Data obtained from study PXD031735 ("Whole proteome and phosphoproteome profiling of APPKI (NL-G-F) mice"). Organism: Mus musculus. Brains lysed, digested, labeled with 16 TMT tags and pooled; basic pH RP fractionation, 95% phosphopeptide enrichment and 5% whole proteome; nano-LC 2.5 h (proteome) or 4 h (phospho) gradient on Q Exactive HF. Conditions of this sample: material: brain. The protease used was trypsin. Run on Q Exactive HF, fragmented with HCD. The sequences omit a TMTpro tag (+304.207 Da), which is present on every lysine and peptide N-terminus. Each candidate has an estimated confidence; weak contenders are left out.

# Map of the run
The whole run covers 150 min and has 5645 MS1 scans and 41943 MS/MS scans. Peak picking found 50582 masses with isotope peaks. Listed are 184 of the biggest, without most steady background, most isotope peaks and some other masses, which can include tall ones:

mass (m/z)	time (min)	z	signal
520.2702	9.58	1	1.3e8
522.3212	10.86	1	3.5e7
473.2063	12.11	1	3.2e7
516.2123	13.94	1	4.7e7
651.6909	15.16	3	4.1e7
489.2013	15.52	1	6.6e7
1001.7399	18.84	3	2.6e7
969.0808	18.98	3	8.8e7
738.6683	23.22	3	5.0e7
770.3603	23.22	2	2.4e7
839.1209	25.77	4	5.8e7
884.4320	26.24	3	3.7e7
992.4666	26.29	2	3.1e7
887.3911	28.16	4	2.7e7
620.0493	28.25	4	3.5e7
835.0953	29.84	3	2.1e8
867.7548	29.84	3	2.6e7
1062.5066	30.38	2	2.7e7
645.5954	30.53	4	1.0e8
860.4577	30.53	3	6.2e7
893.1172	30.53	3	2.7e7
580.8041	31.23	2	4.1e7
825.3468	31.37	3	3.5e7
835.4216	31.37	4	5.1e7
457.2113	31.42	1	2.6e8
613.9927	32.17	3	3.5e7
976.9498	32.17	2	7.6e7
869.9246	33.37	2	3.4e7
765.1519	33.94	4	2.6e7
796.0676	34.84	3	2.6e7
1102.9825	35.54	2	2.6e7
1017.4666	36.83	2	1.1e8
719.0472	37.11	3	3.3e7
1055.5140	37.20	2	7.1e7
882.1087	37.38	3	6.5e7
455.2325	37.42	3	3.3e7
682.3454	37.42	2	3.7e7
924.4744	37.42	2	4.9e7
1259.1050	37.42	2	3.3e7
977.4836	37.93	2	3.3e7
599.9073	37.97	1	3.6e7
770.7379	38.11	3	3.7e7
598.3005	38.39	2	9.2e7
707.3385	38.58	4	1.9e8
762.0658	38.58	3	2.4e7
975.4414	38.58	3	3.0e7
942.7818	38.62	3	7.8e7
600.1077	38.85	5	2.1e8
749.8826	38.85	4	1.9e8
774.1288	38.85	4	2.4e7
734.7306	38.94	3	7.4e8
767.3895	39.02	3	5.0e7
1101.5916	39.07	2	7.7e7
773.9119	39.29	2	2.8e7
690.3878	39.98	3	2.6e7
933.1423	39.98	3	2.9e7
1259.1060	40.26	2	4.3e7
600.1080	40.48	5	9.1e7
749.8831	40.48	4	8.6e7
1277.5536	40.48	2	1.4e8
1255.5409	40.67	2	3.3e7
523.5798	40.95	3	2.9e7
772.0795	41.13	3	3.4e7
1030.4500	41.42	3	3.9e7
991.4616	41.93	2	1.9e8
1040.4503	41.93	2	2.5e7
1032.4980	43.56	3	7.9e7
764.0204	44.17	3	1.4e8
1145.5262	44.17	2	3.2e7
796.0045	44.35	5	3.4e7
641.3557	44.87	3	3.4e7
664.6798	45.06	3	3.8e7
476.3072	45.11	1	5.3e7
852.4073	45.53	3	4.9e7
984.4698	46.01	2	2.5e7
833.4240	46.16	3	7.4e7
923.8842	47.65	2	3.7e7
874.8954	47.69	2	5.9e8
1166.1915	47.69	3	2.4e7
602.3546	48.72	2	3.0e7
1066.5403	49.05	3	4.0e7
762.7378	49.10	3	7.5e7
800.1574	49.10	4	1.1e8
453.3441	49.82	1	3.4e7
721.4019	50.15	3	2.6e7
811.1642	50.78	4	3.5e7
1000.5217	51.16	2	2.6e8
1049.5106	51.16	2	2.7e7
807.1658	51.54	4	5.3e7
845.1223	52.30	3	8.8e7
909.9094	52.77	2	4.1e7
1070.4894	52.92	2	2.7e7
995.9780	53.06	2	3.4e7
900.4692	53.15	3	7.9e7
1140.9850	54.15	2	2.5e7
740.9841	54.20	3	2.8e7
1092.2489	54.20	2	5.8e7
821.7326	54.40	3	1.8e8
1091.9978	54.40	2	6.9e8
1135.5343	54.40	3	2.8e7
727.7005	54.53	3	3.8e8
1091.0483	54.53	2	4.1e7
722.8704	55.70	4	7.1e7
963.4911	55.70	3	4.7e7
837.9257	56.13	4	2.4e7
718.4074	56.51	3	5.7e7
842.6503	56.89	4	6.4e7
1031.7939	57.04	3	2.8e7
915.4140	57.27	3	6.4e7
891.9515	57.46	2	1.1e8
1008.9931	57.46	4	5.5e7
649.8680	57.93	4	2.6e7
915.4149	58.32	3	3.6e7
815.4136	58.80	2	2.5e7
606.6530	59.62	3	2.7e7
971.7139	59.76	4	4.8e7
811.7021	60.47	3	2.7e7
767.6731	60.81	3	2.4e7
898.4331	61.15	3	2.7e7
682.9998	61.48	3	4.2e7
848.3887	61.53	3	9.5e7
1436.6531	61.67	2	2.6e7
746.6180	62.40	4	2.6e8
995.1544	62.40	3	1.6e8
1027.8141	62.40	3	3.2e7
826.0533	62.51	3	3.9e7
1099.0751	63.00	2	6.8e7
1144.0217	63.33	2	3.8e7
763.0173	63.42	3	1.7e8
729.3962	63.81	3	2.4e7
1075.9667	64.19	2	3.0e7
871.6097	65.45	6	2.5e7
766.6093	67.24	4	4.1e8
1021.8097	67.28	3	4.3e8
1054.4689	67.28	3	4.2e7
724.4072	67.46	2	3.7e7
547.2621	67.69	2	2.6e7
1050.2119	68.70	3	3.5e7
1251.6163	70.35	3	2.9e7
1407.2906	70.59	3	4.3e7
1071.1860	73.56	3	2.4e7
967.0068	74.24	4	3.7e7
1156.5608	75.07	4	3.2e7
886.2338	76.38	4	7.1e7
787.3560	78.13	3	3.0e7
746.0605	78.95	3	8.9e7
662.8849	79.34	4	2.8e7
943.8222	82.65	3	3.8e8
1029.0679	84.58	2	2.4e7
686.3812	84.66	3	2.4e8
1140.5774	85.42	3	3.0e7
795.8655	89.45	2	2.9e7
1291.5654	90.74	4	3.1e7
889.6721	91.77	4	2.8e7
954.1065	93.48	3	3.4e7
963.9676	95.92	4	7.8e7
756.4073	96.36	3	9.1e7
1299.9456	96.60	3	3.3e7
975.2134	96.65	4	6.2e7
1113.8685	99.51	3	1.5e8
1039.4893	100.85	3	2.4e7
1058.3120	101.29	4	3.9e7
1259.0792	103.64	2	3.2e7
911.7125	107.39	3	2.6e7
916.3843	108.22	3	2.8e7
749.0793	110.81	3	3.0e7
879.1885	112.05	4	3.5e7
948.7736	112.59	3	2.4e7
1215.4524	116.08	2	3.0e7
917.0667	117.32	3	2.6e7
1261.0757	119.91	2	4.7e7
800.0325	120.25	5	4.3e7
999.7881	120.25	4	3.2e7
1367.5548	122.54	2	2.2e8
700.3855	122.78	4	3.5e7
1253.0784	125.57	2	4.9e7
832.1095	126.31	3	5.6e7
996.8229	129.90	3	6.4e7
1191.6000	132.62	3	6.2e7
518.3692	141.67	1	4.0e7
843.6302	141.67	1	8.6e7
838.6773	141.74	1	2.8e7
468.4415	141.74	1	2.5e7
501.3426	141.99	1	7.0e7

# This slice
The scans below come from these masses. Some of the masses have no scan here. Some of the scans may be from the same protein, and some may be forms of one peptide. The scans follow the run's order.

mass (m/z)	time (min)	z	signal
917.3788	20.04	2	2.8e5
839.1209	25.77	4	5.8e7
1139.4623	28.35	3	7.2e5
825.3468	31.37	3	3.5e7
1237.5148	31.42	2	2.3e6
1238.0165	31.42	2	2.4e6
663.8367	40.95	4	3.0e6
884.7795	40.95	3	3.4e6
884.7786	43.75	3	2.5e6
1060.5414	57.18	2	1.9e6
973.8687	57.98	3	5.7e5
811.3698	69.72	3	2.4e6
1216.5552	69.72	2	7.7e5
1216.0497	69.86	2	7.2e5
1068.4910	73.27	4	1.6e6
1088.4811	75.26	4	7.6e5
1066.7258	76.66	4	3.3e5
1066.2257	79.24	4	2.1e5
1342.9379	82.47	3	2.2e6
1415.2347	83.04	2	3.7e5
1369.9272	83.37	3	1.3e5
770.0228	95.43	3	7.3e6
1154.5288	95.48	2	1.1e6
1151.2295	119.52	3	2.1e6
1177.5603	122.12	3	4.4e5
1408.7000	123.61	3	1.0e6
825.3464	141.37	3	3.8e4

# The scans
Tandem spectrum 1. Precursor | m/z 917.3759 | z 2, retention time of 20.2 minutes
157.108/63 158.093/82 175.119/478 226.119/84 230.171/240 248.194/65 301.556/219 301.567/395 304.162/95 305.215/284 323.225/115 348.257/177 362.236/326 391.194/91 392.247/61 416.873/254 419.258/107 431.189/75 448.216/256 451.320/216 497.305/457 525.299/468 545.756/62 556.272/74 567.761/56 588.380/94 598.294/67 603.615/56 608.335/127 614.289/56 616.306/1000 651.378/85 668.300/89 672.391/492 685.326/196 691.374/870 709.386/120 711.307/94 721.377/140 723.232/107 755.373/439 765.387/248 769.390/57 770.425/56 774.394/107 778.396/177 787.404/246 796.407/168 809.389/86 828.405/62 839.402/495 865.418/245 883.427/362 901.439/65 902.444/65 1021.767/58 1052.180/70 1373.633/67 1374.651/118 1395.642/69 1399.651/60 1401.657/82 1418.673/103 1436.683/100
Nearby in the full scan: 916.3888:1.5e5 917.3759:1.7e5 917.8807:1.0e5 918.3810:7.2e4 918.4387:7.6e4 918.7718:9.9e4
First choice: GYM[Oxidation]T[Phospho]PTS[Phospho]PAGSER
Reliability: 98%
Protein: Protein bassoon (Bsn, O88737)
Labelled peaks:
175.119,y(1)
304.162,y(2)
391.194,y(3)
448.216,y(4)
616.306,y(6)
362.236,b(1)
525.299,b(2)
157.108,y(1)-18
158.093,y(1)-17
431.189,y(4)-17
598.294,y(6)-18
685.326,y(7)-98
883.427,y(9)-98
608.335,b(3)-64
755.373,b(4)-98
497.305,a(2)
226.119,int PAG
305.215,cleaved tag

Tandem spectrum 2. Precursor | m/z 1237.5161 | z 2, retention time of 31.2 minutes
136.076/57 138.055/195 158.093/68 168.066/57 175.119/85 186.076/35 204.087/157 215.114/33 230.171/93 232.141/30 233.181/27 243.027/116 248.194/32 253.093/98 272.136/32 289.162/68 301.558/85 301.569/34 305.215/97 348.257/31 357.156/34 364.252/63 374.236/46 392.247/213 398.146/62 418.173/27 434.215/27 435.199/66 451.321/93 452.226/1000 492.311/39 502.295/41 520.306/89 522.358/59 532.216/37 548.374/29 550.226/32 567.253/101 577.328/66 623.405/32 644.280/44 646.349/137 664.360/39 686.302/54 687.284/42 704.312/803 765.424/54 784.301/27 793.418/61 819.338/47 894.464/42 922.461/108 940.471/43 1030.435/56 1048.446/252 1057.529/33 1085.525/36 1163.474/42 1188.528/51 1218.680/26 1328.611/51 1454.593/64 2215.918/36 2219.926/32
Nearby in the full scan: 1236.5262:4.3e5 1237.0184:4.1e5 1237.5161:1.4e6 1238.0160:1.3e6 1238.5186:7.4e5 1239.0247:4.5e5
First choice: SQGS[Phospho]FEYQDTQDHDYGGR
Reliability: 99%
Protein: Protein bassoon (Bsn, O88737)
Labelled peaks:
175.119,y(1)
232.141,y(2)
289.162,y(3)
452.226,y(4)
567.253,y(5)
704.312,y(6)
819.338,y(7)
1048.446,y(9)
1163.474,y(10)
1454.593,y(12)
392.247,b(1)
520.306,b(2)
577.328,b(3)
158.093,y(1)-17
215.114,y(2)-17
272.136,y(3)-17
434.215,y(4)-18
435.199,y(4)-17
550.226,y(5)-17
686.302,y(6)-18
687.284,y(6)-17
1030.435,y(9)-18
502.295,b(2)-18
646.349,b(4)-98
793.418,b(5)-98
922.461,b(6)-98
1085.525,b(7)-98
1328.611,b(9)-98
364.252,a(1)
492.311,a(2)
1188.528,prec-98^2+
253.093,int DH
136.076,immonium Y
305.215,cleaved tag

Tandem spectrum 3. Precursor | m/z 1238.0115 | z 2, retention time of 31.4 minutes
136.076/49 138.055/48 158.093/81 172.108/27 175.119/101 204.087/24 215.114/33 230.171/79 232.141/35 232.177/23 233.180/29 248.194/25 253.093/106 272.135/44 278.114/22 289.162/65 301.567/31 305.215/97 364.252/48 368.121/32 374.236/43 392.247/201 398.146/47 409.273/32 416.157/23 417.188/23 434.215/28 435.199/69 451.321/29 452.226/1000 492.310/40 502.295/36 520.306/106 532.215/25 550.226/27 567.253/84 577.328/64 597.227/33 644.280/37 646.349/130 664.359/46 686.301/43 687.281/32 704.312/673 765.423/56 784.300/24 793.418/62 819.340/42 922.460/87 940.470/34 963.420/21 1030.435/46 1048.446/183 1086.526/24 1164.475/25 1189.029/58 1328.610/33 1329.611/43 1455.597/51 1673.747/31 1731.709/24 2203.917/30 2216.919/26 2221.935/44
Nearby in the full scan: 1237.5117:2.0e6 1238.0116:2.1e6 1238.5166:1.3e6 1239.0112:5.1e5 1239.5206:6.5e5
First choice: SQGS[Phospho]FEYQDTQDHDYGGR at M+1
Reliability: 40%
Runners-up: SQGSFEYQ[Deamidated]DT[Phospho]QDHDYGGR (20%); SQGSFEYQDT[Phospho]QDHDYGGR at M+1 (20%); SQGSFEY[Phospho]QDTQDHDYGGR at M+1 (15%)
Protein: Protein bassoon (Bsn, O88737)
Labelled peaks, assuming the first:
175.119,y(1)
232.141,y(2)
289.162,y(3)
452.226,y(4)
567.253,y(5)
704.312,y(6)
819.340,y(7)
1048.446,y(9)
392.247,b(1)
520.306,b(2)
577.328,b(3)
158.093,y(1)-17
215.114,y(2)-17
272.135,y(3)-17
434.215,y(4)-18
435.199,y(4)-17
550.226,y(5)-17
686.301,y(6)-18
687.281,y(6)-17
1030.435,y(9)-18
502.295,b(2)-18
646.349,b(4)-98
793.418,b(5)-98
922.460,b(6)-98
1328.610,b(9)-98
364.252,a(1)
492.310,a(2)
253.093,int DH
278.114,int YGG
368.121,int DHD
416.157,int HDY
136.076,immonium Y
305.215,cleaved tag
1329.611,b(9)-98 isotope

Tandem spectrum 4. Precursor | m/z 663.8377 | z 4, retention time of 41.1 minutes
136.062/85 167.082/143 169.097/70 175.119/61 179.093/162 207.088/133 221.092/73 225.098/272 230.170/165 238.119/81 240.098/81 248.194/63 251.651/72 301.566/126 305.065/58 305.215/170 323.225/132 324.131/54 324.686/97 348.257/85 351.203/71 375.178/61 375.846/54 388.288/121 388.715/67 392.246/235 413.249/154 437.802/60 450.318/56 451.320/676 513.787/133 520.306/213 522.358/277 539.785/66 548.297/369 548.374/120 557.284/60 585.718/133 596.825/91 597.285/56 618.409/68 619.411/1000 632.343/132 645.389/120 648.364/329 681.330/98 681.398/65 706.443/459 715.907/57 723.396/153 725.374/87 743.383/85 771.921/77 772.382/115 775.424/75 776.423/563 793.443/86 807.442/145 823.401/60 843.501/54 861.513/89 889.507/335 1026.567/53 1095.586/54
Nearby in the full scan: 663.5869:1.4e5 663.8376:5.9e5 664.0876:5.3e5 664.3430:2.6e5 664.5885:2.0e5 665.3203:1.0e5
First choice: SQQQLHS[Phospho]PALS[Phospho]PAHSPAK
Reliability: 99%
Protein: Protein bassoon (Bsn, O88737)
Labelled peaks:
451.320,y(1)
522.358,y(2)
619.411,y(3)
706.443,y(4)
843.501,y(5)
392.246,b(1)
520.306,b(2)
648.364,b(3)
776.423,b(4)
889.507,b(5)
1026.567,b(6)
513.787,b(6)^2+
597.285,b(7)^2+
681.330,b(9)^2+
413.249,y(5)-18^2+
681.398,y(11)-98^2+
1095.586,b(7)-98
548.297,b(7)-98^2+
596.825,b(8)-98^2+
632.343,b(9)-98^2+
772.382,b(11)-98^2+
861.513,a(5)
169.097,int PA
207.088,int HS-18
225.098,int HS
305.065,int HS[Phospho]
305.215,cleaved tag

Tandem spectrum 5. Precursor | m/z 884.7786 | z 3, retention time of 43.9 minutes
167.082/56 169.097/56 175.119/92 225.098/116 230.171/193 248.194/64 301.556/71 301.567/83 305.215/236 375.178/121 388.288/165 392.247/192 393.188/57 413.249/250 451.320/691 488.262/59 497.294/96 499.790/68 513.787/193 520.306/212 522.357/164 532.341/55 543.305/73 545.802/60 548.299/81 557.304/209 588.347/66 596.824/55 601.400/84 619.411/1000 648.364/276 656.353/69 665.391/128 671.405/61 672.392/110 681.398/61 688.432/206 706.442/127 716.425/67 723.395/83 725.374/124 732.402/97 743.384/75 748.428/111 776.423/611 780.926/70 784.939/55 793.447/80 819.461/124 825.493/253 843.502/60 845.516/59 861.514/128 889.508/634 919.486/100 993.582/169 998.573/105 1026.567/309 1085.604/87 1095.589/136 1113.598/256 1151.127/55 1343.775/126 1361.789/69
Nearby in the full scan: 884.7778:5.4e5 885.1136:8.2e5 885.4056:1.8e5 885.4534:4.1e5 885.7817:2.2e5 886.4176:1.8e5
Same neutral mass as scan 4, in a different charge state, but 3 min later. A modification may sit on another residue here, which would move the fragments between the two sites. Recurring here: that scan's b(3), b(4), b(5), b(6), b(6)^2+, y(1), y(2) and y(3).
First choice: SQQQLHS[Phospho]PALSPAHS[Phospho]PAK
Reliability: 90%
Runners-up: SQQQLHSPALS[Phospho]PAHS[Phospho]PAK (5%)
These differ only in where the modification sits.
Protein: Protein bassoon (Bsn, O88737)
Labelled peaks, assuming the first:
451.320,y(1)
522.357,y(2)
619.411,y(3)
392.247,b(1)
520.306,b(2)
648.364,b(3)
776.423,b(4)
889.508,b(5)
1026.567,b(6)
513.787,b(6)^2+
601.400,y(3)-18
688.432,y(4)-98
825.493,y(5)-98
413.249,y(5)-98^2+
993.582,y(7)-98
497.294,y(7)-98^2+
1361.789,y(11)-98
681.398,y(11)-98^2+
1095.589,b(7)-98
548.299,b(7)-98^2+
596.824,b(8)-98^2+
732.402,b(11)-98^2+
780.926,b(12)-98^2+
748.428,a(4)
861.514,a(5)
998.573,a(6)
169.097,int PA
393.188,int SPAH
305.215,cleaved tag

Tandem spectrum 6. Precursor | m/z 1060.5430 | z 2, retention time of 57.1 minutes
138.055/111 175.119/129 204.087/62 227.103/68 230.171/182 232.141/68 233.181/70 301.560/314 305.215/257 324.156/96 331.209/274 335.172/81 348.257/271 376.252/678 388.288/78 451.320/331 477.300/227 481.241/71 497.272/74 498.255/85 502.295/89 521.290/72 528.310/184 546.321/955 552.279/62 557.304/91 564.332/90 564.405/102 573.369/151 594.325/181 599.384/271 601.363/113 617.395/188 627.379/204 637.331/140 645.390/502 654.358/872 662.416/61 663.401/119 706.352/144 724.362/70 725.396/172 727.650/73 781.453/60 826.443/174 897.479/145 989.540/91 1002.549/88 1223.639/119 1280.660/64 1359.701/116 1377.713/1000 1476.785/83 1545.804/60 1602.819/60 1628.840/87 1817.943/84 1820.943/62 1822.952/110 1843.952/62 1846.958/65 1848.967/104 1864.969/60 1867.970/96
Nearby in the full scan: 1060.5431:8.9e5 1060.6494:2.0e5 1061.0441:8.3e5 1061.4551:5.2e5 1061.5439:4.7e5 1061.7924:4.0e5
First choice: ATS[Phospho]VPGPTQATAPPEVGR
Reliability: 99%
Protein: Protein bassoon (Bsn, O88737)
Labelled peaks:
175.119,y(1)
232.141,y(2)
331.209,y(3)
557.304,y(5)
654.358,y(6)
725.396,y(7)
826.443,y(8)
897.479,y(9)
1223.639,y(12)
1280.660,y(13)
1377.713,y(14)
1476.785,y(15)
376.252,b(1)
477.300,b(2)
637.331,y(6)-17
1359.701,y(14)-18
1545.804,y(16)-98
546.321,b(3)-98
645.390,b(4)-98
348.257,a(1)
227.103,int PE
324.156,int PPE
481.241,int PGPTQ
552.279,int PGPTQA
305.215,cleaved tag

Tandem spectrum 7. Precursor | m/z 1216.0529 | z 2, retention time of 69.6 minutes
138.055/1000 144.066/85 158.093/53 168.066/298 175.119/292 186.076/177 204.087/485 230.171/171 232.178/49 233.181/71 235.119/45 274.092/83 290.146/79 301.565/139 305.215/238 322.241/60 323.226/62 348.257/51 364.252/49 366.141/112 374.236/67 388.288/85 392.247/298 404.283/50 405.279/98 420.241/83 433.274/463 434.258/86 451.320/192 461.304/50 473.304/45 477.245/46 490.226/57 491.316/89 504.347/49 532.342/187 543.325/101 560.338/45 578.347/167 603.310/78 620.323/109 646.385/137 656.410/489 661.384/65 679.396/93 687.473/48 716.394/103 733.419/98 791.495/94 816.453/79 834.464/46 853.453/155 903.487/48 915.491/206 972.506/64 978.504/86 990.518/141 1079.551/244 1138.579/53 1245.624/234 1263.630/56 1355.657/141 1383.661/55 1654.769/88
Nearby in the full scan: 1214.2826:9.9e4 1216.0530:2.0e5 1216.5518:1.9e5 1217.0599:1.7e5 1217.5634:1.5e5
First choice: QVNSTSS[Phospho]PS[Phospho]PEHLLAEDR
Reliability: 80%
Runners-up: QVNSTS[Phospho]SPS[Phospho]PEHLLAEDR (20%)
These differ only in where the modification sits.
Protein: Uracil phosphoribosyltransferase homolog (Uprt, B1AVZ0)
Labelled peaks, assuming the first:
175.119,y(1)
290.146,y(2)
490.226,y(4)
603.310,y(5)
716.394,y(6)
853.453,y(7)
1079.551,y(9)
433.274,b(1)
532.342,b(2)
646.385,b(3)
733.419,b(4)
834.464,b(5)
158.093,y(1)-17
1245.624,y(11)-98
816.453,b(5)-18
903.487,b(6)-18
990.518,b(7)-98
405.279,a(1)
504.347,a(2)
477.245,int PEHL
305.215,cleaved tag

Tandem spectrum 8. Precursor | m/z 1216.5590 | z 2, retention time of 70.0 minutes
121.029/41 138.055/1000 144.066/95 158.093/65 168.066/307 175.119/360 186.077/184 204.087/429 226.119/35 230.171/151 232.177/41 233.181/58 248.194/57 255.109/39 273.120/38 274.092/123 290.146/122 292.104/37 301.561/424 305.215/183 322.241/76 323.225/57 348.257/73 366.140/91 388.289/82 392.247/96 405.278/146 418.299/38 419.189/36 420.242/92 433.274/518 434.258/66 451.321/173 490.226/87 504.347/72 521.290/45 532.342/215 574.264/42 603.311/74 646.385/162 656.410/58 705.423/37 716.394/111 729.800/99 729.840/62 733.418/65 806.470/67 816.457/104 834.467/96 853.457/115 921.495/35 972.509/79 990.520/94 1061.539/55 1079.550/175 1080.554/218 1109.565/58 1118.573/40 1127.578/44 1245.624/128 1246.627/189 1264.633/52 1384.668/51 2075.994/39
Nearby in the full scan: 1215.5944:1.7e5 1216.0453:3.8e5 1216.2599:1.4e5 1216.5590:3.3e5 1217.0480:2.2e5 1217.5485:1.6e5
First choice: QVNSTSS[Phospho]PS[Phospho]PEHLLAEDR at M+1
Reliability: 90%
Protein: Uracil phosphoribosyltransferase homolog (Uprt, B1AVZ0)
Labelled peaks:
175.119,y(1)
290.146,y(2)
419.189,y(3)
490.226,y(4)
603.311,y(5)
716.394,y(6)
853.457,y(7)
1079.550,y(9)
433.274,b(1)
532.342,b(2)
646.385,b(3)
733.418,b(4)
834.467,b(5)
921.495,b(6)
158.093,y(1)-17
273.120,y(2)-17
1061.539,y(9)-18
1245.624,y(11)-98
816.457,b(5)-18
990.520,b(7)-98
405.278,a(1)
504.347,a(2)
705.423,a(4)
806.470,a(5)
305.215,cleaved tag
1080.554,y(9) isotope
1246.627,y(11)-98 isotope

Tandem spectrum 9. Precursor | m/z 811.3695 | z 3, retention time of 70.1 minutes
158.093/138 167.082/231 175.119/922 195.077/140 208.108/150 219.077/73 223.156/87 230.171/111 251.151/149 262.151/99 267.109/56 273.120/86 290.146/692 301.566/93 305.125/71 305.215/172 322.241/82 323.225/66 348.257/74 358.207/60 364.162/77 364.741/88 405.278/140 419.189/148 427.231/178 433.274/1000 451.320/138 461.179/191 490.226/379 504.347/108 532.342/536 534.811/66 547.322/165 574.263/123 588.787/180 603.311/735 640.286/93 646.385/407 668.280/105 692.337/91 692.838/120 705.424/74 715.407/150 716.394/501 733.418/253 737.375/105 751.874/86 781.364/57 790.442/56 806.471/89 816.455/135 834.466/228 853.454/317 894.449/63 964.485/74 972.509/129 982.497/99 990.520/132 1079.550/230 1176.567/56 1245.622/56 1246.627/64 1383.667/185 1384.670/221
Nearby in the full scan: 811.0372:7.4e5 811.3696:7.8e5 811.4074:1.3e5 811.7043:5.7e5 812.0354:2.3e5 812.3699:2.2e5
First choice: QVNSTSS[Phospho]PS[Phospho]PEHLLAEDR at M+1
Reliability: 70%
Runners-up: QVNSTS[Phospho]SPS[Phospho]PEHLLAEDR at M+1 (25%)
These differ only in where the modification sits.
Protein: Uracil phosphoribosyltransferase homolog (Uprt, B1AVZ0)
Labelled peaks, assuming the first:
175.119,y(1)
290.146,y(2)
419.189,y(3)
490.226,y(4)
603.311,y(5)
716.394,y(6)
853.454,y(7)
427.231,y(7)^2+
982.497,y(8)
1079.550,y(9)
433.274,b(1)
532.342,b(2)
646.385,b(3)
733.418,b(4)
834.466,b(5)
158.093,y(1)-17
273.120,y(2)-17
964.485,y(8)-18
1245.622,y(11)-98
715.407,b(4)-18
816.455,b(5)-18
990.520,b(7)-98
405.278,a(1)
504.347,a(2)
705.424,a(4)
806.471,a(5)
223.156,int HL-28
251.151,int HL
267.109,int EH
364.162,int PEH
305.215,cleaved tag
1246.627,y(11)-98 isotope

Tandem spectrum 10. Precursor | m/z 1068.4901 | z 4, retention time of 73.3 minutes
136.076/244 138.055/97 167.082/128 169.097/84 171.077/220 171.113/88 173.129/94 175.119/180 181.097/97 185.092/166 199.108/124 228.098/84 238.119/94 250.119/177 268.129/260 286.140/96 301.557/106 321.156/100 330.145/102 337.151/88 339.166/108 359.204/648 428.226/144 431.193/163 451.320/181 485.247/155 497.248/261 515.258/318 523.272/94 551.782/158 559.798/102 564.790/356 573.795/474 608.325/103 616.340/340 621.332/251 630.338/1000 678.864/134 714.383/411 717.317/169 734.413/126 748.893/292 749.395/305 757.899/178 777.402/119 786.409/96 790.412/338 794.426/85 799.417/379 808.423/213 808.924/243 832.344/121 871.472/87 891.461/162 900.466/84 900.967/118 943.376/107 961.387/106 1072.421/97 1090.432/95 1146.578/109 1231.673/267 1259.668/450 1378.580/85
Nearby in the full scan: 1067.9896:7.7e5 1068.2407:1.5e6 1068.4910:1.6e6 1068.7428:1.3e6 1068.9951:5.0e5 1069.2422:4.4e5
First choice: SRGEHSSTLPASTPSYTSGTSPTSLSSLEEDSDSS[Phospho]PSR at M+2
Reliability: 85%
Protein: Protein bassoon (Bsn, O88737)
Labelled peaks:
175.119,y(1)
359.204,y(3)
734.413,b(4)
871.472,b(5)
523.272,b(7)^2+
1146.578,b(8)
573.795,b(8)^2+
1259.668,b(9)
630.338,b(9)^2+
678.864,b(10)^2+
714.383,b(11)^2+
757.899,b(12)^2+
808.423,b(13)^2+
900.466,b(15)^2+
428.226,y(4)-98
515.258,y(5)-98
717.317,y(7)-98
832.344,y(8)-98
961.387,y(9)-98
1090.432,y(10)-98
564.790,b(8)-18^2+
621.332,b(9)-18^2+
748.893,b(12)-18^2+
799.417,b(13)-18^2+
891.461,b(15)-18^2+
1231.673,a(9)
167.082,int PS-18
169.097,int PA
171.113,int TP-28
181.097,int TP-18
185.092,int PS
199.108,int TP
268.129,int STP-18
286.140,int STP
136.076,immonium Y
749.395,b(12)-18^2+ isotope
808.924,b(13)^2+ isotope
900.967,b(15)^2+ isotope

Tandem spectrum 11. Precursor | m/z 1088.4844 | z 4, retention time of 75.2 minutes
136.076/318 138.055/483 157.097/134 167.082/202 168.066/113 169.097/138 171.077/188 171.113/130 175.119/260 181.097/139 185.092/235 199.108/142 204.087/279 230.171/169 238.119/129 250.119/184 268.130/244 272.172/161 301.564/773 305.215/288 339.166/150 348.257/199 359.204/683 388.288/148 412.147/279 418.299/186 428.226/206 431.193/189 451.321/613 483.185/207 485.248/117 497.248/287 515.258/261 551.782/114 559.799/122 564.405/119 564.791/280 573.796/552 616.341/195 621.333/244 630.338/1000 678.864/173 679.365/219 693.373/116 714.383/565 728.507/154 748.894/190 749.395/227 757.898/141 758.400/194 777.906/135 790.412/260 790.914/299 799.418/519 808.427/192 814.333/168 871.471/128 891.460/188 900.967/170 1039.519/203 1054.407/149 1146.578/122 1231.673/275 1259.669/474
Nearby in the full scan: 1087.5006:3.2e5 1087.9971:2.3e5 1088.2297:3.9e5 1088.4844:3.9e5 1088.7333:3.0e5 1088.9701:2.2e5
First choice: SRGEHSSTLPASTPSYT[Phospho]SGTSPTSLSSLEEDSDSS[Phospho]PSR at M+2
Reliability: 65%
Runners-up: SRGEHSSTLPASTPSY[Phospho]TSGTSPTSLSSLEEDSDSS[Phospho]PSR at M+2 (20%)
These differ only in where the modification sits.
Protein: Protein bassoon (Bsn, O88737)
Labelled peaks, assuming the first:
175.119,y(1)
359.204,y(3)
871.471,b(5)
1146.578,b(8)
573.796,b(8)^2+
1259.669,b(9)
630.338,b(9)^2+
678.864,b(10)^2+
714.383,b(11)^2+
757.898,b(12)^2+
808.427,b(13)^2+
428.226,y(4)-98
515.258,y(5)-98
564.791,b(8)-18^2+
621.333,b(9)-18^2+
748.894,b(12)-18^2+
799.418,b(13)-18^2+
891.460,b(15)-18^2+
1231.673,a(9)
157.097,int PS-28
167.082,int PS-18
169.097,int PA
171.113,int TP-28
181.097,int TP-18
185.092,int PS
199.108,int TP
136.076,immonium Y
305.215,cleaved tag
679.365,b(10)^2+ isotope
749.395,b(12)-18^2+ isotope
758.400,b(12)^2+ isotope

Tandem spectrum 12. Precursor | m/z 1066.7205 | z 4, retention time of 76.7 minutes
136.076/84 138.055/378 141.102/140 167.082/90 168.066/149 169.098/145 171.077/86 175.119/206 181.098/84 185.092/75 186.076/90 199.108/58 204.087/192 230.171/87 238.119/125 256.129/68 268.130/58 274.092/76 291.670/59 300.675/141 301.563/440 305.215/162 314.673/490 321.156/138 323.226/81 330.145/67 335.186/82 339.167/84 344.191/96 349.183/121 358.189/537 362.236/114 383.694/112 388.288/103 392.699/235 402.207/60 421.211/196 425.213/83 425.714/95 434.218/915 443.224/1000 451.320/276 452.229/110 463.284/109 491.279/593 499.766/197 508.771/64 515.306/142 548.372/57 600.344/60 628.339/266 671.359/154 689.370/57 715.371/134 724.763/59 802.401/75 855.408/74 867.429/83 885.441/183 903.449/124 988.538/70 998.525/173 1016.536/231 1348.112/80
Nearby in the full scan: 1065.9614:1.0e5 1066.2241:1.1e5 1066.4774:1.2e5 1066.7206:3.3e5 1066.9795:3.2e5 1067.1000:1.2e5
First choice: GEHSSTLPAST[Phospho]PSYTSGTS[Phospho]PTSLSSLEEDSDSSPSRR at M+2
Reliability: 10%
Runners-up: GEHSSTLPAST[Phospho]PSYTSGTSPTSLSSLEEDSDSS[Phospho]PSRR at M+2 (10%); GEHSSTLPAS[Phospho]T[Phospho]PSYTSGTSPTSLSSLEEDSDSSPSRR at M+2 (5%); GEHSSTLPAST[Phospho]PSYTSGTSPTSLSSLEEDS[Phospho]DSSPSRR at M+2 (5%)
These differ only in where the modification sits.
Protein: Protein bassoon (Bsn, O88737), if the peptide is right
Labelled peaks, assuming the first:
175.119,y(1)
515.306,y(4)
689.370,y(6)
362.236,b(1)
491.279,b(2)
628.339,b(3)
314.673,b(3)^2+
715.371,b(4)
358.189,b(4)^2+
802.401,b(5)
903.449,b(6)
452.229,b(6)^2+
1016.536,b(7)
508.771,b(7)^2+
671.359,y(6)-18
349.183,b(4)-18^2+
392.699,b(5)-18^2+
885.441,b(6)-18
443.224,b(6)-18^2+
998.525,b(7)-18
499.766,b(7)-18^2+
463.284,a(2)
600.344,a(3)
988.538,a(7)
141.102,int PA-28
167.082,int PS-18
169.098,int PA
181.098,int PT-18
185.092,int PS
199.108,int PT
238.119,int PAS-18
256.129,int PAS
136.076,immonium Y
305.215,cleaved tag

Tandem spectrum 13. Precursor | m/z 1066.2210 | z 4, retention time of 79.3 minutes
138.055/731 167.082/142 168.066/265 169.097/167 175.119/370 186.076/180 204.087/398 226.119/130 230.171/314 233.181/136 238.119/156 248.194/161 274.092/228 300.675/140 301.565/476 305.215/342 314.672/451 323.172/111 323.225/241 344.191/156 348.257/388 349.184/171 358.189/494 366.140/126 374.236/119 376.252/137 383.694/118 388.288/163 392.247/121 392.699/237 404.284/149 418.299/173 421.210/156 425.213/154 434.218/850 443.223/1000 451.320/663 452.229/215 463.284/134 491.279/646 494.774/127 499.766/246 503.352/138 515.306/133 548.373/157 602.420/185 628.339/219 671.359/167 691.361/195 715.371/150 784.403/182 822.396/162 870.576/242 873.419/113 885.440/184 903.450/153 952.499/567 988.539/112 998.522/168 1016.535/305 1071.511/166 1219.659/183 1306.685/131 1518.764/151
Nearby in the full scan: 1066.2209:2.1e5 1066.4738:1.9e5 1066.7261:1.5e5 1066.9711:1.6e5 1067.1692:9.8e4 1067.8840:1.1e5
First choice: GEHSSTLPAST[Phospho]PSYTSGTSPTSLSSLEEDSDS[Phospho]SPSRR
Reliability: 15%
Runners-up: GEHSSTLPAS[Phospho]TPSYTSGTSPTSLSSLEEDSDSS[Phospho]PSRR (15%); GEHSSTLPASTPSYTSGTS[Phospho]PTSLSSLEEDSDS[Phospho]SPSRR (15%); GEHSSTLPAS[Phospho]TPSYTSGTSPTSLSSLEEDSDS[Phospho]SPSRR (5%)
These differ only in where the modification sits.
Protein: Protein bassoon (Bsn, O88737), if the peptide is right
Labelled peaks, assuming the first:
175.119,y(1)
515.306,y(4)
491.279,b(2)
628.339,b(3)
314.672,b(3)^2+
715.371,b(4)
358.189,b(4)^2+
903.450,b(6)
452.229,b(6)^2+
1016.535,b(7)
671.359,y(6)-98
873.419,y(8)-98
349.184,b(4)-18^2+
392.699,b(5)-18^2+
885.440,b(6)-18
443.223,b(6)-18^2+
998.522,b(7)-18
499.766,b(7)-18^2+
463.284,a(2)
988.539,a(7)
305.215,cleaved tag

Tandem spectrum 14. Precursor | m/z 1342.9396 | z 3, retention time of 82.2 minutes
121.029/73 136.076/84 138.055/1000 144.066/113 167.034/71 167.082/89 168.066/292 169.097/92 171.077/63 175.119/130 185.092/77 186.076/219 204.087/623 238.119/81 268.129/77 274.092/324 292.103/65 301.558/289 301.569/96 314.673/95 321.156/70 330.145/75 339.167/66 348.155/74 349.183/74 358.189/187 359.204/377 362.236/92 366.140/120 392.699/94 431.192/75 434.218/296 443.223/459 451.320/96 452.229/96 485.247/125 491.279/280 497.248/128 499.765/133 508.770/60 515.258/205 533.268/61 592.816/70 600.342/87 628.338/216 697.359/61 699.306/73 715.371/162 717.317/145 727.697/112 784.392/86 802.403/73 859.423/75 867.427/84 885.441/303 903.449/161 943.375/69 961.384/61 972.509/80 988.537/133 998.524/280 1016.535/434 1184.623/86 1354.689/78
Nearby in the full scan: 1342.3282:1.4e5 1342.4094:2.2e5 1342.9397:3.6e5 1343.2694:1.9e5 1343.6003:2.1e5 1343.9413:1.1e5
First choice: GEHSSTLPASTPSYTSGTSPTSLSSLEEDSDSS[Phospho]PSR at M+1
Reliability: 70%
Runners-up: GEHSSTLPASTPSYTSGTSPTSLSSLEEDS[Phospho]DSSPSR at M+1 (10%); GEHSSTLPASTPSYTSGTSPTSLSSLEEDSDS[Phospho]SPSR at M+1 (5%)
These differ only in where the modification sits.
Protein: Protein bassoon (Bsn, O88737)
Labelled peaks, assuming the first:
175.119,y(1)
359.204,y(3)
362.236,b(1)
491.279,b(2)
628.338,b(3)
314.673,b(3)^2+
715.371,b(4)
358.189,b(4)^2+
802.403,b(5)
903.449,b(6)
452.229,b(6)^2+
1016.535,b(7)
508.770,b(7)^2+
1184.623,b(9)
592.816,b(9)^2+
515.258,y(5)-98
717.317,y(7)-98
961.384,y(9)-98
697.359,b(4)-18
349.183,b(4)-18^2+
784.392,b(5)-18
392.699,b(5)-18^2+
885.441,b(6)-18
443.223,b(6)-18^2+
998.524,b(7)-18
499.765,b(7)-18^2+
1354.689,b(11)-18
600.342,a(3)
988.537,a(7)
167.082,int PS-18
169.097,int PA
185.092,int PS
330.145,int PSY-18
348.155,int PSY
136.076,immonium Y

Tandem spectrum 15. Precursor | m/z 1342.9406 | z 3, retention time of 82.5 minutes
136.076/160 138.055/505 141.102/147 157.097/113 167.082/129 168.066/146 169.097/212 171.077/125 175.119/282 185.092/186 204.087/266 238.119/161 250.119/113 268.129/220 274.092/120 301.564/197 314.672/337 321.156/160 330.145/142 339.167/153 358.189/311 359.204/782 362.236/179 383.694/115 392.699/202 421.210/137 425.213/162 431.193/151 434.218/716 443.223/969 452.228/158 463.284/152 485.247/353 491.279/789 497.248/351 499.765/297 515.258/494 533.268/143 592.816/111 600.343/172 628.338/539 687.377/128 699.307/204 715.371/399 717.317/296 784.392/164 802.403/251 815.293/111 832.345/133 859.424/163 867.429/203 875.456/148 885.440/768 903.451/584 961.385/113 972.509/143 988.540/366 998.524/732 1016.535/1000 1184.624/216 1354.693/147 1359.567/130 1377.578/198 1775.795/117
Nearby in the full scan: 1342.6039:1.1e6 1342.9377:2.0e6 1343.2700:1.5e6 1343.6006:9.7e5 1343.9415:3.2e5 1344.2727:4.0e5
First choice: GEHSSTLPASTPSYTSGTSPTSLSSLEEDSDSS[Phospho]PSR at M+1
Reliability: 75%
Runners-up: GEHSSTLPASTPSYTSGTSPTSLSSLEEDSDS[Phospho]SPSR at M+1 (10%); GEHSSTLPASTPSYTSGTSPTSLSSLEEDS[Phospho]DSSPSR at M+1 (5%)
These differ only in where the modification sits.
Protein: Protein bassoon (Bsn, O88737)
Labelled peaks, assuming the first:
175.119,y(1)
359.204,y(3)
815.293,y(7)
362.236,b(1)
491.279,b(2)
628.338,b(3)
314.672,b(3)^2+
715.371,b(4)
358.189,b(4)^2+
802.403,b(5)
903.451,b(6)
452.228,b(6)^2+
1016.535,b(7)
1184.624,b(9)
592.816,b(9)^2+
515.258,y(5)-98
717.317,y(7)-98
832.345,y(8)-98
961.385,y(9)-98
1377.578,y(13)-98
1775.795,y(17)-98
784.392,b(5)-18
392.699,b(5)-18^2+
885.440,b(6)-18
443.223,b(6)-18^2+
998.524,b(7)-18
499.765,b(7)-18^2+
1354.693,b(11)-18
463.284,a(2)
600.343,a(3)
687.377,a(4)
875.456,a(6)
988.540,a(7)
141.102,int PA-28
157.097,int PS-28
167.082,int PS-18
169.097,int PA
185.092,int PS
136.076,immonium Y

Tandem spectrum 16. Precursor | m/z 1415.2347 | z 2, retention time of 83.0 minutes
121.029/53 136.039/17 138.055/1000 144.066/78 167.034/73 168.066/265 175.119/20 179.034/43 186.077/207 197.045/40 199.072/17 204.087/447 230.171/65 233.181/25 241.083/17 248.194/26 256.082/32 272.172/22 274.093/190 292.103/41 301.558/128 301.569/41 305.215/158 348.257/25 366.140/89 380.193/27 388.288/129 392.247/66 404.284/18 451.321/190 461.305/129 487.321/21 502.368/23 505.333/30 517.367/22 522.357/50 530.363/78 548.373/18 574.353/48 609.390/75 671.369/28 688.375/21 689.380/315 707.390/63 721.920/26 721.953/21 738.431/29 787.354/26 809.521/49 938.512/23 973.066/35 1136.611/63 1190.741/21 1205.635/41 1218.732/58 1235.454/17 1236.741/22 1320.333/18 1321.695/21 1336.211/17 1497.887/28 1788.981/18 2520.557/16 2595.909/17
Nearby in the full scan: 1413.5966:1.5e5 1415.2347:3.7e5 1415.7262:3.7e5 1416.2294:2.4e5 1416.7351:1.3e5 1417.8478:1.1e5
First choice: SLS[Phospho]DPKPLS[Phospho]PTAEESAK
Reliability: 98%
Protein: Protein bassoon (Bsn, O88737)
Labelled peaks:
451.321,y(1)
522.357,y(2)
609.390,y(3)
738.431,y(4)
938.512,y(6)
1136.611,y(8)
392.247,b(1)
505.333,b(2)
787.354,b(4)
1205.635,y(9)-98
973.066,y(13)-98^2+
487.321,b(2)-18
574.353,b(3)-98
689.380,b(4)-98
1218.732,b(6)-98
305.215,cleaved tag

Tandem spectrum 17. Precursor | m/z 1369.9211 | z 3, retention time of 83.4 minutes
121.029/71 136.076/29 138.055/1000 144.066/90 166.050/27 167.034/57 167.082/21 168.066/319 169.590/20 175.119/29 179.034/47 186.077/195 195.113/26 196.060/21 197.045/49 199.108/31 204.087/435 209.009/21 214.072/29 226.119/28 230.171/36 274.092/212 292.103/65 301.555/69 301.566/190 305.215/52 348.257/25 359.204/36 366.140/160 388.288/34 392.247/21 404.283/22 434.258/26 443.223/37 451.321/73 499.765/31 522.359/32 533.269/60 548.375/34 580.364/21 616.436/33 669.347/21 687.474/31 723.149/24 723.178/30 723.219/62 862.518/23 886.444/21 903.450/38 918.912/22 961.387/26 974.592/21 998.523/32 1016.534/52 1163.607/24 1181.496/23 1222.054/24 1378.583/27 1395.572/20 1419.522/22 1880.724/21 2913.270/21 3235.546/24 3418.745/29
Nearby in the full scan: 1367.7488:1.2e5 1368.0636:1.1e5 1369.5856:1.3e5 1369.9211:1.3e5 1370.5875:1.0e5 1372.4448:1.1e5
First choice: unassigned

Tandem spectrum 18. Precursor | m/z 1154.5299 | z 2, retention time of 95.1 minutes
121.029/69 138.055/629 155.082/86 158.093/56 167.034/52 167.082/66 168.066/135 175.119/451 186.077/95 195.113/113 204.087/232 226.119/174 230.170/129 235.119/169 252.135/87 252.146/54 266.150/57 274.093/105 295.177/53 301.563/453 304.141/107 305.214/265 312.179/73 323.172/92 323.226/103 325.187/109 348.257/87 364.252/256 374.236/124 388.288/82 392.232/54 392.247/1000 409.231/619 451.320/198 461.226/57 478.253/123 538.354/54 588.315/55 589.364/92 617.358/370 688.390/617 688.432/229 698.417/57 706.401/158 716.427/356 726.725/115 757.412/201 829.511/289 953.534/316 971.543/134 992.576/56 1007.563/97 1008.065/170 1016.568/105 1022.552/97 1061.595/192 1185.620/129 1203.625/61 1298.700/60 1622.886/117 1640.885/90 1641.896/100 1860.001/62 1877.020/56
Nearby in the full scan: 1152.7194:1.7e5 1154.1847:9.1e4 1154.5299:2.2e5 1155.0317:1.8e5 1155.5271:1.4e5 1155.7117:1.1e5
First choice: SPQVLYS[Phospho]PVS[Phospho]PLS[Phospho]PHR
Reliability: 95%
Protein: Protein bassoon (Bsn, O88737)
Labelled peaks:
175.119,y(1)
312.179,y(2)
409.231,y(3)
392.247,b(1)
617.358,b(3)
716.427,b(4)
829.511,b(5)
992.576,b(6)
158.093,y(1)-17
478.253,y(4)-98
688.390,y(6)-98
698.417,b(4)-18
1061.595,b(7)-98
364.252,a(1)
589.364,a(3)
688.432,a(4)
226.119,int PQ
235.119,int PH
325.187,int PQV
305.214,cleaved tag

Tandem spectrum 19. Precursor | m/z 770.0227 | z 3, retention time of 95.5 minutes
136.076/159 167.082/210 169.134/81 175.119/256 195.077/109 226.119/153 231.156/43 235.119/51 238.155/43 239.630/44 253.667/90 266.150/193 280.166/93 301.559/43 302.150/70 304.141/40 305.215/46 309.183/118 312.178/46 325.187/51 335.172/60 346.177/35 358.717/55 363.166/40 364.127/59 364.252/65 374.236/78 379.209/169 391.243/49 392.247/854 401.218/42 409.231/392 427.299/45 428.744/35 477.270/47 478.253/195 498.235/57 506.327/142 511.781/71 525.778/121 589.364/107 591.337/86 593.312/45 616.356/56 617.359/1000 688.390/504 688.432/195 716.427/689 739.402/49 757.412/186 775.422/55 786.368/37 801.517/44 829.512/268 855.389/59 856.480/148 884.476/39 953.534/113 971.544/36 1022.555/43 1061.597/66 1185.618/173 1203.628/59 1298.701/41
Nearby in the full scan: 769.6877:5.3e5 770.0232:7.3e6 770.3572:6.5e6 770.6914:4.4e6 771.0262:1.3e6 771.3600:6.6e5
The same neutral mass as scan 18, in a different charge state and at about the same time. A modification may sit on another residue here, which would move the fragments between the two sites. The peaks in common include that scan's b(1), b(3), b(4), b(5), y(1), y(2) and y(3).
First choice: SPQVLY[Phospho]S[Phospho]PVSPLS[Phospho]PHR
Reliability: 55%
Runners-up: SPQVLYS[Phospho]PVS[Phospho]PLS[Phospho]PHR (40%)
These differ only in where the modification sits.
Protein: Protein bassoon (Bsn, O88737)
Labelled peaks, assuming the first:
175.119,y(1)
312.178,y(2)
409.231,y(3)
786.368,y(6)
392.247,b(1)
617.359,b(3)
716.427,b(4)
829.512,b(5)
478.253,y(4)-98
239.630,y(4)-98^2+
591.337,y(5)-98
688.390,y(6)-98
775.422,y(7)-98
855.389,y(7)-18
971.544,y(9)-98
364.252,a(1)
589.364,a(3)
688.432,a(4)
801.517,a(5)
226.119,int PQ
235.119,int PH
325.187,int PQV
364.127,int S[Phospho]PV
136.076,immonium Y
305.215,cleaved tag

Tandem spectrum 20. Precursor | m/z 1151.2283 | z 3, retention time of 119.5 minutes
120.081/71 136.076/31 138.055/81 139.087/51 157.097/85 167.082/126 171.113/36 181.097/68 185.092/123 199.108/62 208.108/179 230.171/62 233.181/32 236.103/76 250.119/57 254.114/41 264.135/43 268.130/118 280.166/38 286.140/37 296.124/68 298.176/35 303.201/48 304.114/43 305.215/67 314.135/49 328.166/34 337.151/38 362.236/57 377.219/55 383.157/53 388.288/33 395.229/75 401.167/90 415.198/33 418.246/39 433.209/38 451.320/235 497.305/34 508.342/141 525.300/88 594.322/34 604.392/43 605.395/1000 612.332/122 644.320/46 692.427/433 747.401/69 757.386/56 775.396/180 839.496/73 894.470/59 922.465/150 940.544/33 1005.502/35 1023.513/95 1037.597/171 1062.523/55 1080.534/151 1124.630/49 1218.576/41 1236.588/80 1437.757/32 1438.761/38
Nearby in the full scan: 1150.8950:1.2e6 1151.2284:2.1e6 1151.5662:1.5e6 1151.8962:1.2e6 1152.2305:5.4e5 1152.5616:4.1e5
First choice: GYSYFTGSS[Phospho]PPLSPSTPSESPTFSPGK at M+1
Reliability: 60%
Runners-up: GYSYFTGSSPPLS[Phospho]PSTPSESPTFSPGK at M+1 (15%); GYSYFTGS[Phospho]SPPLSPSTPSESPTFSPGK at M+1 (10%); GYSYFTGSSPPLSPST[Phospho]PSESPTFSPGK at M+1 (10%)
These differ only in where the modification sits.
Protein: Protein bassoon (Bsn, O88737)
Labelled peaks, assuming the first:
451.320,y(1)
508.342,y(2)
605.395,y(3)
303.201,y(3)^2+
692.427,y(4)
839.496,y(5)
940.544,y(6)
1037.597,y(7)
1124.630,y(8)
1437.757,y(11)
362.236,b(1)
525.300,b(2)
612.332,b(3)
775.396,b(4)
922.465,b(5)
1023.513,b(6)
1080.534,b(7)
594.322,b(3)-18
757.386,b(4)-18
1005.502,b(6)-18
1062.523,b(7)-18
1236.588,b(9)-98
497.305,a(2)
747.401,a(4)
894.470,a(5)
157.097,int SP-28
167.082,int SP-18
171.113,int TP-28
181.097,int TP-18
185.092,int SP
199.108,int TP
268.130,int PST-18
280.166,int PLS-18
286.140,int PST
296.124,int PSE-18
298.176,int PLS
304.114,int SES
314.135,int PSE
395.229,int PPLS
401.167,int PSES
433.209,int SPTF
120.081,immonium F
136.076,immonium Y
305.215,cleaved tag
1438.761,y(11) isotope

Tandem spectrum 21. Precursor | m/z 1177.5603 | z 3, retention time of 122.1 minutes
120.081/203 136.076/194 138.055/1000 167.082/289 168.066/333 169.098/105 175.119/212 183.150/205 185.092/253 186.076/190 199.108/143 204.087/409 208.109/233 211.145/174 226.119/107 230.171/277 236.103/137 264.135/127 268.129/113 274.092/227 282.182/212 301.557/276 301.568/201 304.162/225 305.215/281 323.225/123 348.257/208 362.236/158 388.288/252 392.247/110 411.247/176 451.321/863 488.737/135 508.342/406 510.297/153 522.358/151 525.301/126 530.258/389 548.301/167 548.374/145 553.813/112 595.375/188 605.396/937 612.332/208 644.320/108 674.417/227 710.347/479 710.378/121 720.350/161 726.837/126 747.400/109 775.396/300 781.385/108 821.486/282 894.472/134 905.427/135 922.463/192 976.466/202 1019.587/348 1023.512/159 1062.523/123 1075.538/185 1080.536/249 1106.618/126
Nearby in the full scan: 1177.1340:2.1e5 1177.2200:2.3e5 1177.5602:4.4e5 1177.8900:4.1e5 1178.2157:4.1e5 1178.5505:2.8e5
First choice: GYSYFTGSS[Phospho]PPLSPSTPSESPTFS[Phospho]PGK
Reliability: 35%
Runners-up: GYSYFTGSSPPLS[Phospho]PSTPSESPTFS[Phospho]PGK (20%); GYSYFTGSSPPLSPST[Phospho]PSESPTFS[Phospho]PGK (20%); GYSYFTGSSPPLSPS[Phospho]TPSESPTFS[Phospho]PGK (5%)
These differ only in where the modification sits.
Protein: Protein bassoon (Bsn, O88737)
Labelled peaks, assuming the first:
451.321,y(1)
508.342,y(2)
605.396,y(3)
362.236,b(1)
525.301,b(2)
612.332,b(3)
775.396,b(4)
922.463,b(5)
1023.512,b(6)
1080.536,b(7)
674.417,y(4)-98
821.486,y(5)-98
411.247,y(5)-98^2+
1019.587,y(7)-98
510.297,y(7)-98^2+
1106.618,y(8)-98
553.813,y(8)-98^2+
710.378,y(11)-98^2+
1062.523,b(7)-18
747.400,a(4)
894.472,a(5)
120.081,immonium F
136.076,immonium Y
305.215,cleaved tag

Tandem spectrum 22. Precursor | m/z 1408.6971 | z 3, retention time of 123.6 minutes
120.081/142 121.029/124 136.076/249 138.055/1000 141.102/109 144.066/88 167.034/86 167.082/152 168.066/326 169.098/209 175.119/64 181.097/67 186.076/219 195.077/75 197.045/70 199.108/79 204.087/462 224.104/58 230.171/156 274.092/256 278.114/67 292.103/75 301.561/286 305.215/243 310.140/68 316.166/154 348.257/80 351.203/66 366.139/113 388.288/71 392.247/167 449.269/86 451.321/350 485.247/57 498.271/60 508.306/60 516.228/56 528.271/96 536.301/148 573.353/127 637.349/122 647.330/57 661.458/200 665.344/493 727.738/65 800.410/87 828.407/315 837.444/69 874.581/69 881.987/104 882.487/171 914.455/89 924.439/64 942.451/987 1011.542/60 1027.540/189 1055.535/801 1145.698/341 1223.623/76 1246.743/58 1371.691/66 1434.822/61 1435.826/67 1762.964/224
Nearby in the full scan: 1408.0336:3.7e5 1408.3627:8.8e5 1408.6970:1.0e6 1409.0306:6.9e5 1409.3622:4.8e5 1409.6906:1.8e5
First choice: SGSEYNLPAFMSLYSPTET[Phospho]PSGSSTTPSSGRPLK at M+2
Reliability: 35%
Runners-up: SGSEYNLPAFMSLYS[Phospho]PTETPSGSSTTPSSGRPLK at M+2 (30%); SGSEYNLPAFMS[Phospho]LYSPTETPSGSSTTPSSGRPLK at M+2 (10%); SGSEYNLPAFMSLYSPT[Phospho]ETPSGSSTTPSSGRPLK at M+2 (5%)
These differ only in where the modification sits.
Protein: Protein bassoon (Bsn, O88737)
Labelled peaks, assuming the first:
451.321,y(1)
661.458,y(3)
874.581,y(5)
1145.698,y(8)
573.353,y(8)^2+
1246.743,y(9)
1434.822,y(11)
1762.964,y(15)
881.987,y(15)^2+
392.247,b(1)
449.269,b(2)
536.301,b(3)
665.344,b(4)
828.407,b(5)
942.451,b(6)
1055.535,b(7)
1223.623,b(9)
647.330,b(4)-18
924.439,b(6)-18
508.306,a(3)
637.349,a(4)
800.410,a(5)
914.455,a(6)
1027.540,a(7)
141.102,int PA-28
169.098,int PA
181.097,int PT-18
199.108,int PT
278.114,int YN
316.166,int PAF
485.247,int PSSGR
120.081,immonium F
136.076,immonium Y
305.215,cleaved tag
882.487,y(15)^2+ isotope
1435.826,y(11) isotope

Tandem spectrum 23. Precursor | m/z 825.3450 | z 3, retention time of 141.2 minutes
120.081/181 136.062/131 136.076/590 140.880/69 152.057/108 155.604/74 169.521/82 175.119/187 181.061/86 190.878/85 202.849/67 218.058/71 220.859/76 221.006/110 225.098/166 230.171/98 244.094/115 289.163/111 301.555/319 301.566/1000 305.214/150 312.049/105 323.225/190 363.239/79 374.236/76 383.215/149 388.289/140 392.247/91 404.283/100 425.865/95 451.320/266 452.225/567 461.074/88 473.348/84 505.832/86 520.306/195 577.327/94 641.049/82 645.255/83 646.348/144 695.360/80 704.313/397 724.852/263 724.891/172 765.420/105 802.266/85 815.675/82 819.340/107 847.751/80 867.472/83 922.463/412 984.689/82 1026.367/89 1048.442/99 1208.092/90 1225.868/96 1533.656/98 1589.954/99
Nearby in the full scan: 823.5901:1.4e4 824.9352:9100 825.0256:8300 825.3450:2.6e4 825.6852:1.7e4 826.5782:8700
Same neutral mass as scan 2, in a different charge state, but 110 min later. Shared peaks include that scan's b(2), b(3), y(1), y(3), y(4), y(6), y(7) and y(9).
First choice: SQGS[Phospho]FEYQDTQDHDYGGR
Reliability: 98%
Protein: Protein bassoon (Bsn, O88737)
Labelled peaks:
175.119,y(1)
289.163,y(3)
452.225,y(4)
704.313,y(6)
819.340,y(7)
1048.442,y(9)
392.247,b(1)
520.306,b(2)
577.327,b(3)
646.348,b(4)-98
922.463,b(6)-98
120.081,immonium F
136.076,immonium Y
305.214,cleaved tag

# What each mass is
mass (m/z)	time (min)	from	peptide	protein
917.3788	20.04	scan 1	GYM[Oxidation]T[Phospho]PTS[Phospho]PAGSER	Bsn
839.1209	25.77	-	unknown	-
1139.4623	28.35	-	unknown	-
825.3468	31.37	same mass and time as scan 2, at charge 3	SQGS[Phospho]FEYQDTQDHDYGGR	Bsn
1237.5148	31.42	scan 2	SQGS[Phospho]FEYQDTQDHDYGGR	Bsn
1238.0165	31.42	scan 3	SQGS[Phospho]FEYQDTQDHDYGGR at M+1 (modification uncertain)	Bsn
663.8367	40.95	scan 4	SQQQLHS[Phospho]PALS[Phospho]PAHSPAK	Bsn
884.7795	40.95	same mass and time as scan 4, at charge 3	SQQQLHS[Phospho]PALS[Phospho]PAHSPAK	Bsn
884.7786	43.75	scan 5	SQQQLHS[Phospho]PALSPAHS[Phospho]PAK (site uncertain)	Bsn
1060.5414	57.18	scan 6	ATS[Phospho]VPGPTQATAPPEVGR	Bsn
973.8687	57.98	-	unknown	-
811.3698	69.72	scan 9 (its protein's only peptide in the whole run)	QVNSTSS[Phospho]PS[Phospho]PEHLLAEDR at M+1 (site uncertain)	Uprt (rests on one peptide)
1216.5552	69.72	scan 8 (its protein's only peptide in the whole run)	QVNSTSS[Phospho]PS[Phospho]PEHLLAEDR at M+1	Uprt (rests on one peptide)
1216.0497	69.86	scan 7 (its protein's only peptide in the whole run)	QVNSTSS[Phospho]PS[Phospho]PEHLLAEDR (site uncertain)	Uprt (rests on one peptide)
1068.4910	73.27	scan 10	SRGEHSSTLPASTPSYTSGTSPTSLSSLEEDSDSS[Phospho]PSR at M+2	Bsn
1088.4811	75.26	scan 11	SRGEHSSTLPASTPSYT[Phospho]SGTSPTSLSSLEEDSDSS[Phospho]PSR at M+2 (site uncertain)	Bsn
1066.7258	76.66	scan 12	GEHSSTLPAST[Phospho]PSYTSGTS[Phospho]PTSLSSLEEDSDSSPSRR at M+2 (only a guess)	Bsn, if the peptide is right
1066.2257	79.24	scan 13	GEHSSTLPAST[Phospho]PSYTSGTSPTSLSSLEEDSDS[Phospho]SPSRR (only a guess)	Bsn, if the peptide is right
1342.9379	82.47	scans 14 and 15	GEHSSTLPASTPSYTSGTSPTSLSSLEEDSDSS[Phospho]PSR at M+1 (site uncertain)	Bsn
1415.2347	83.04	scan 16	SLS[Phospho]DPKPLS[Phospho]PTAEESAK	Bsn
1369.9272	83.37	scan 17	unknown	-
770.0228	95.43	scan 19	SPQVLY[Phospho]S[Phospho]PVSPLS[Phospho]PHR (site uncertain)	Bsn
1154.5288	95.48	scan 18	SPQVLYS[Phospho]PVS[Phospho]PLS[Phospho]PHR	Bsn
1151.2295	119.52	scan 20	GYSYFTGSS[Phospho]PPLSPSTPSESPTFSPGK at M+1 (site uncertain)	Bsn
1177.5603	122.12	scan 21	GYSYFTGSS[Phospho]PPLSPSTPSESPTFS[Phospho]PGK (site uncertain)	Bsn
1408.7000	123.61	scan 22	SGSEYNLPAFMSLYSPTET[Phospho]PSGSSTTPSSGRPLK at M+2 (site uncertain)	Bsn
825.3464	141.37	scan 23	SQGS[Phospho]FEYQDTQDHDYGGR	Bsn

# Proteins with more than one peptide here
- Scans 1, 2, 3, 4, 5, 6, 10, 11, 14, 15, 16, 18, 19, 20, 21, 22 and 23: 10 peptides of Protein bassoon (Bsn, O88737). These scans cover residues 235-252, 282-299, 985-1022, 1159-1192, 1233-1250, 1401-1413, 1474-1500, 2799-2814 and 2858-2874 of its 3942 residues. Scans 12 and 13 may belong here too.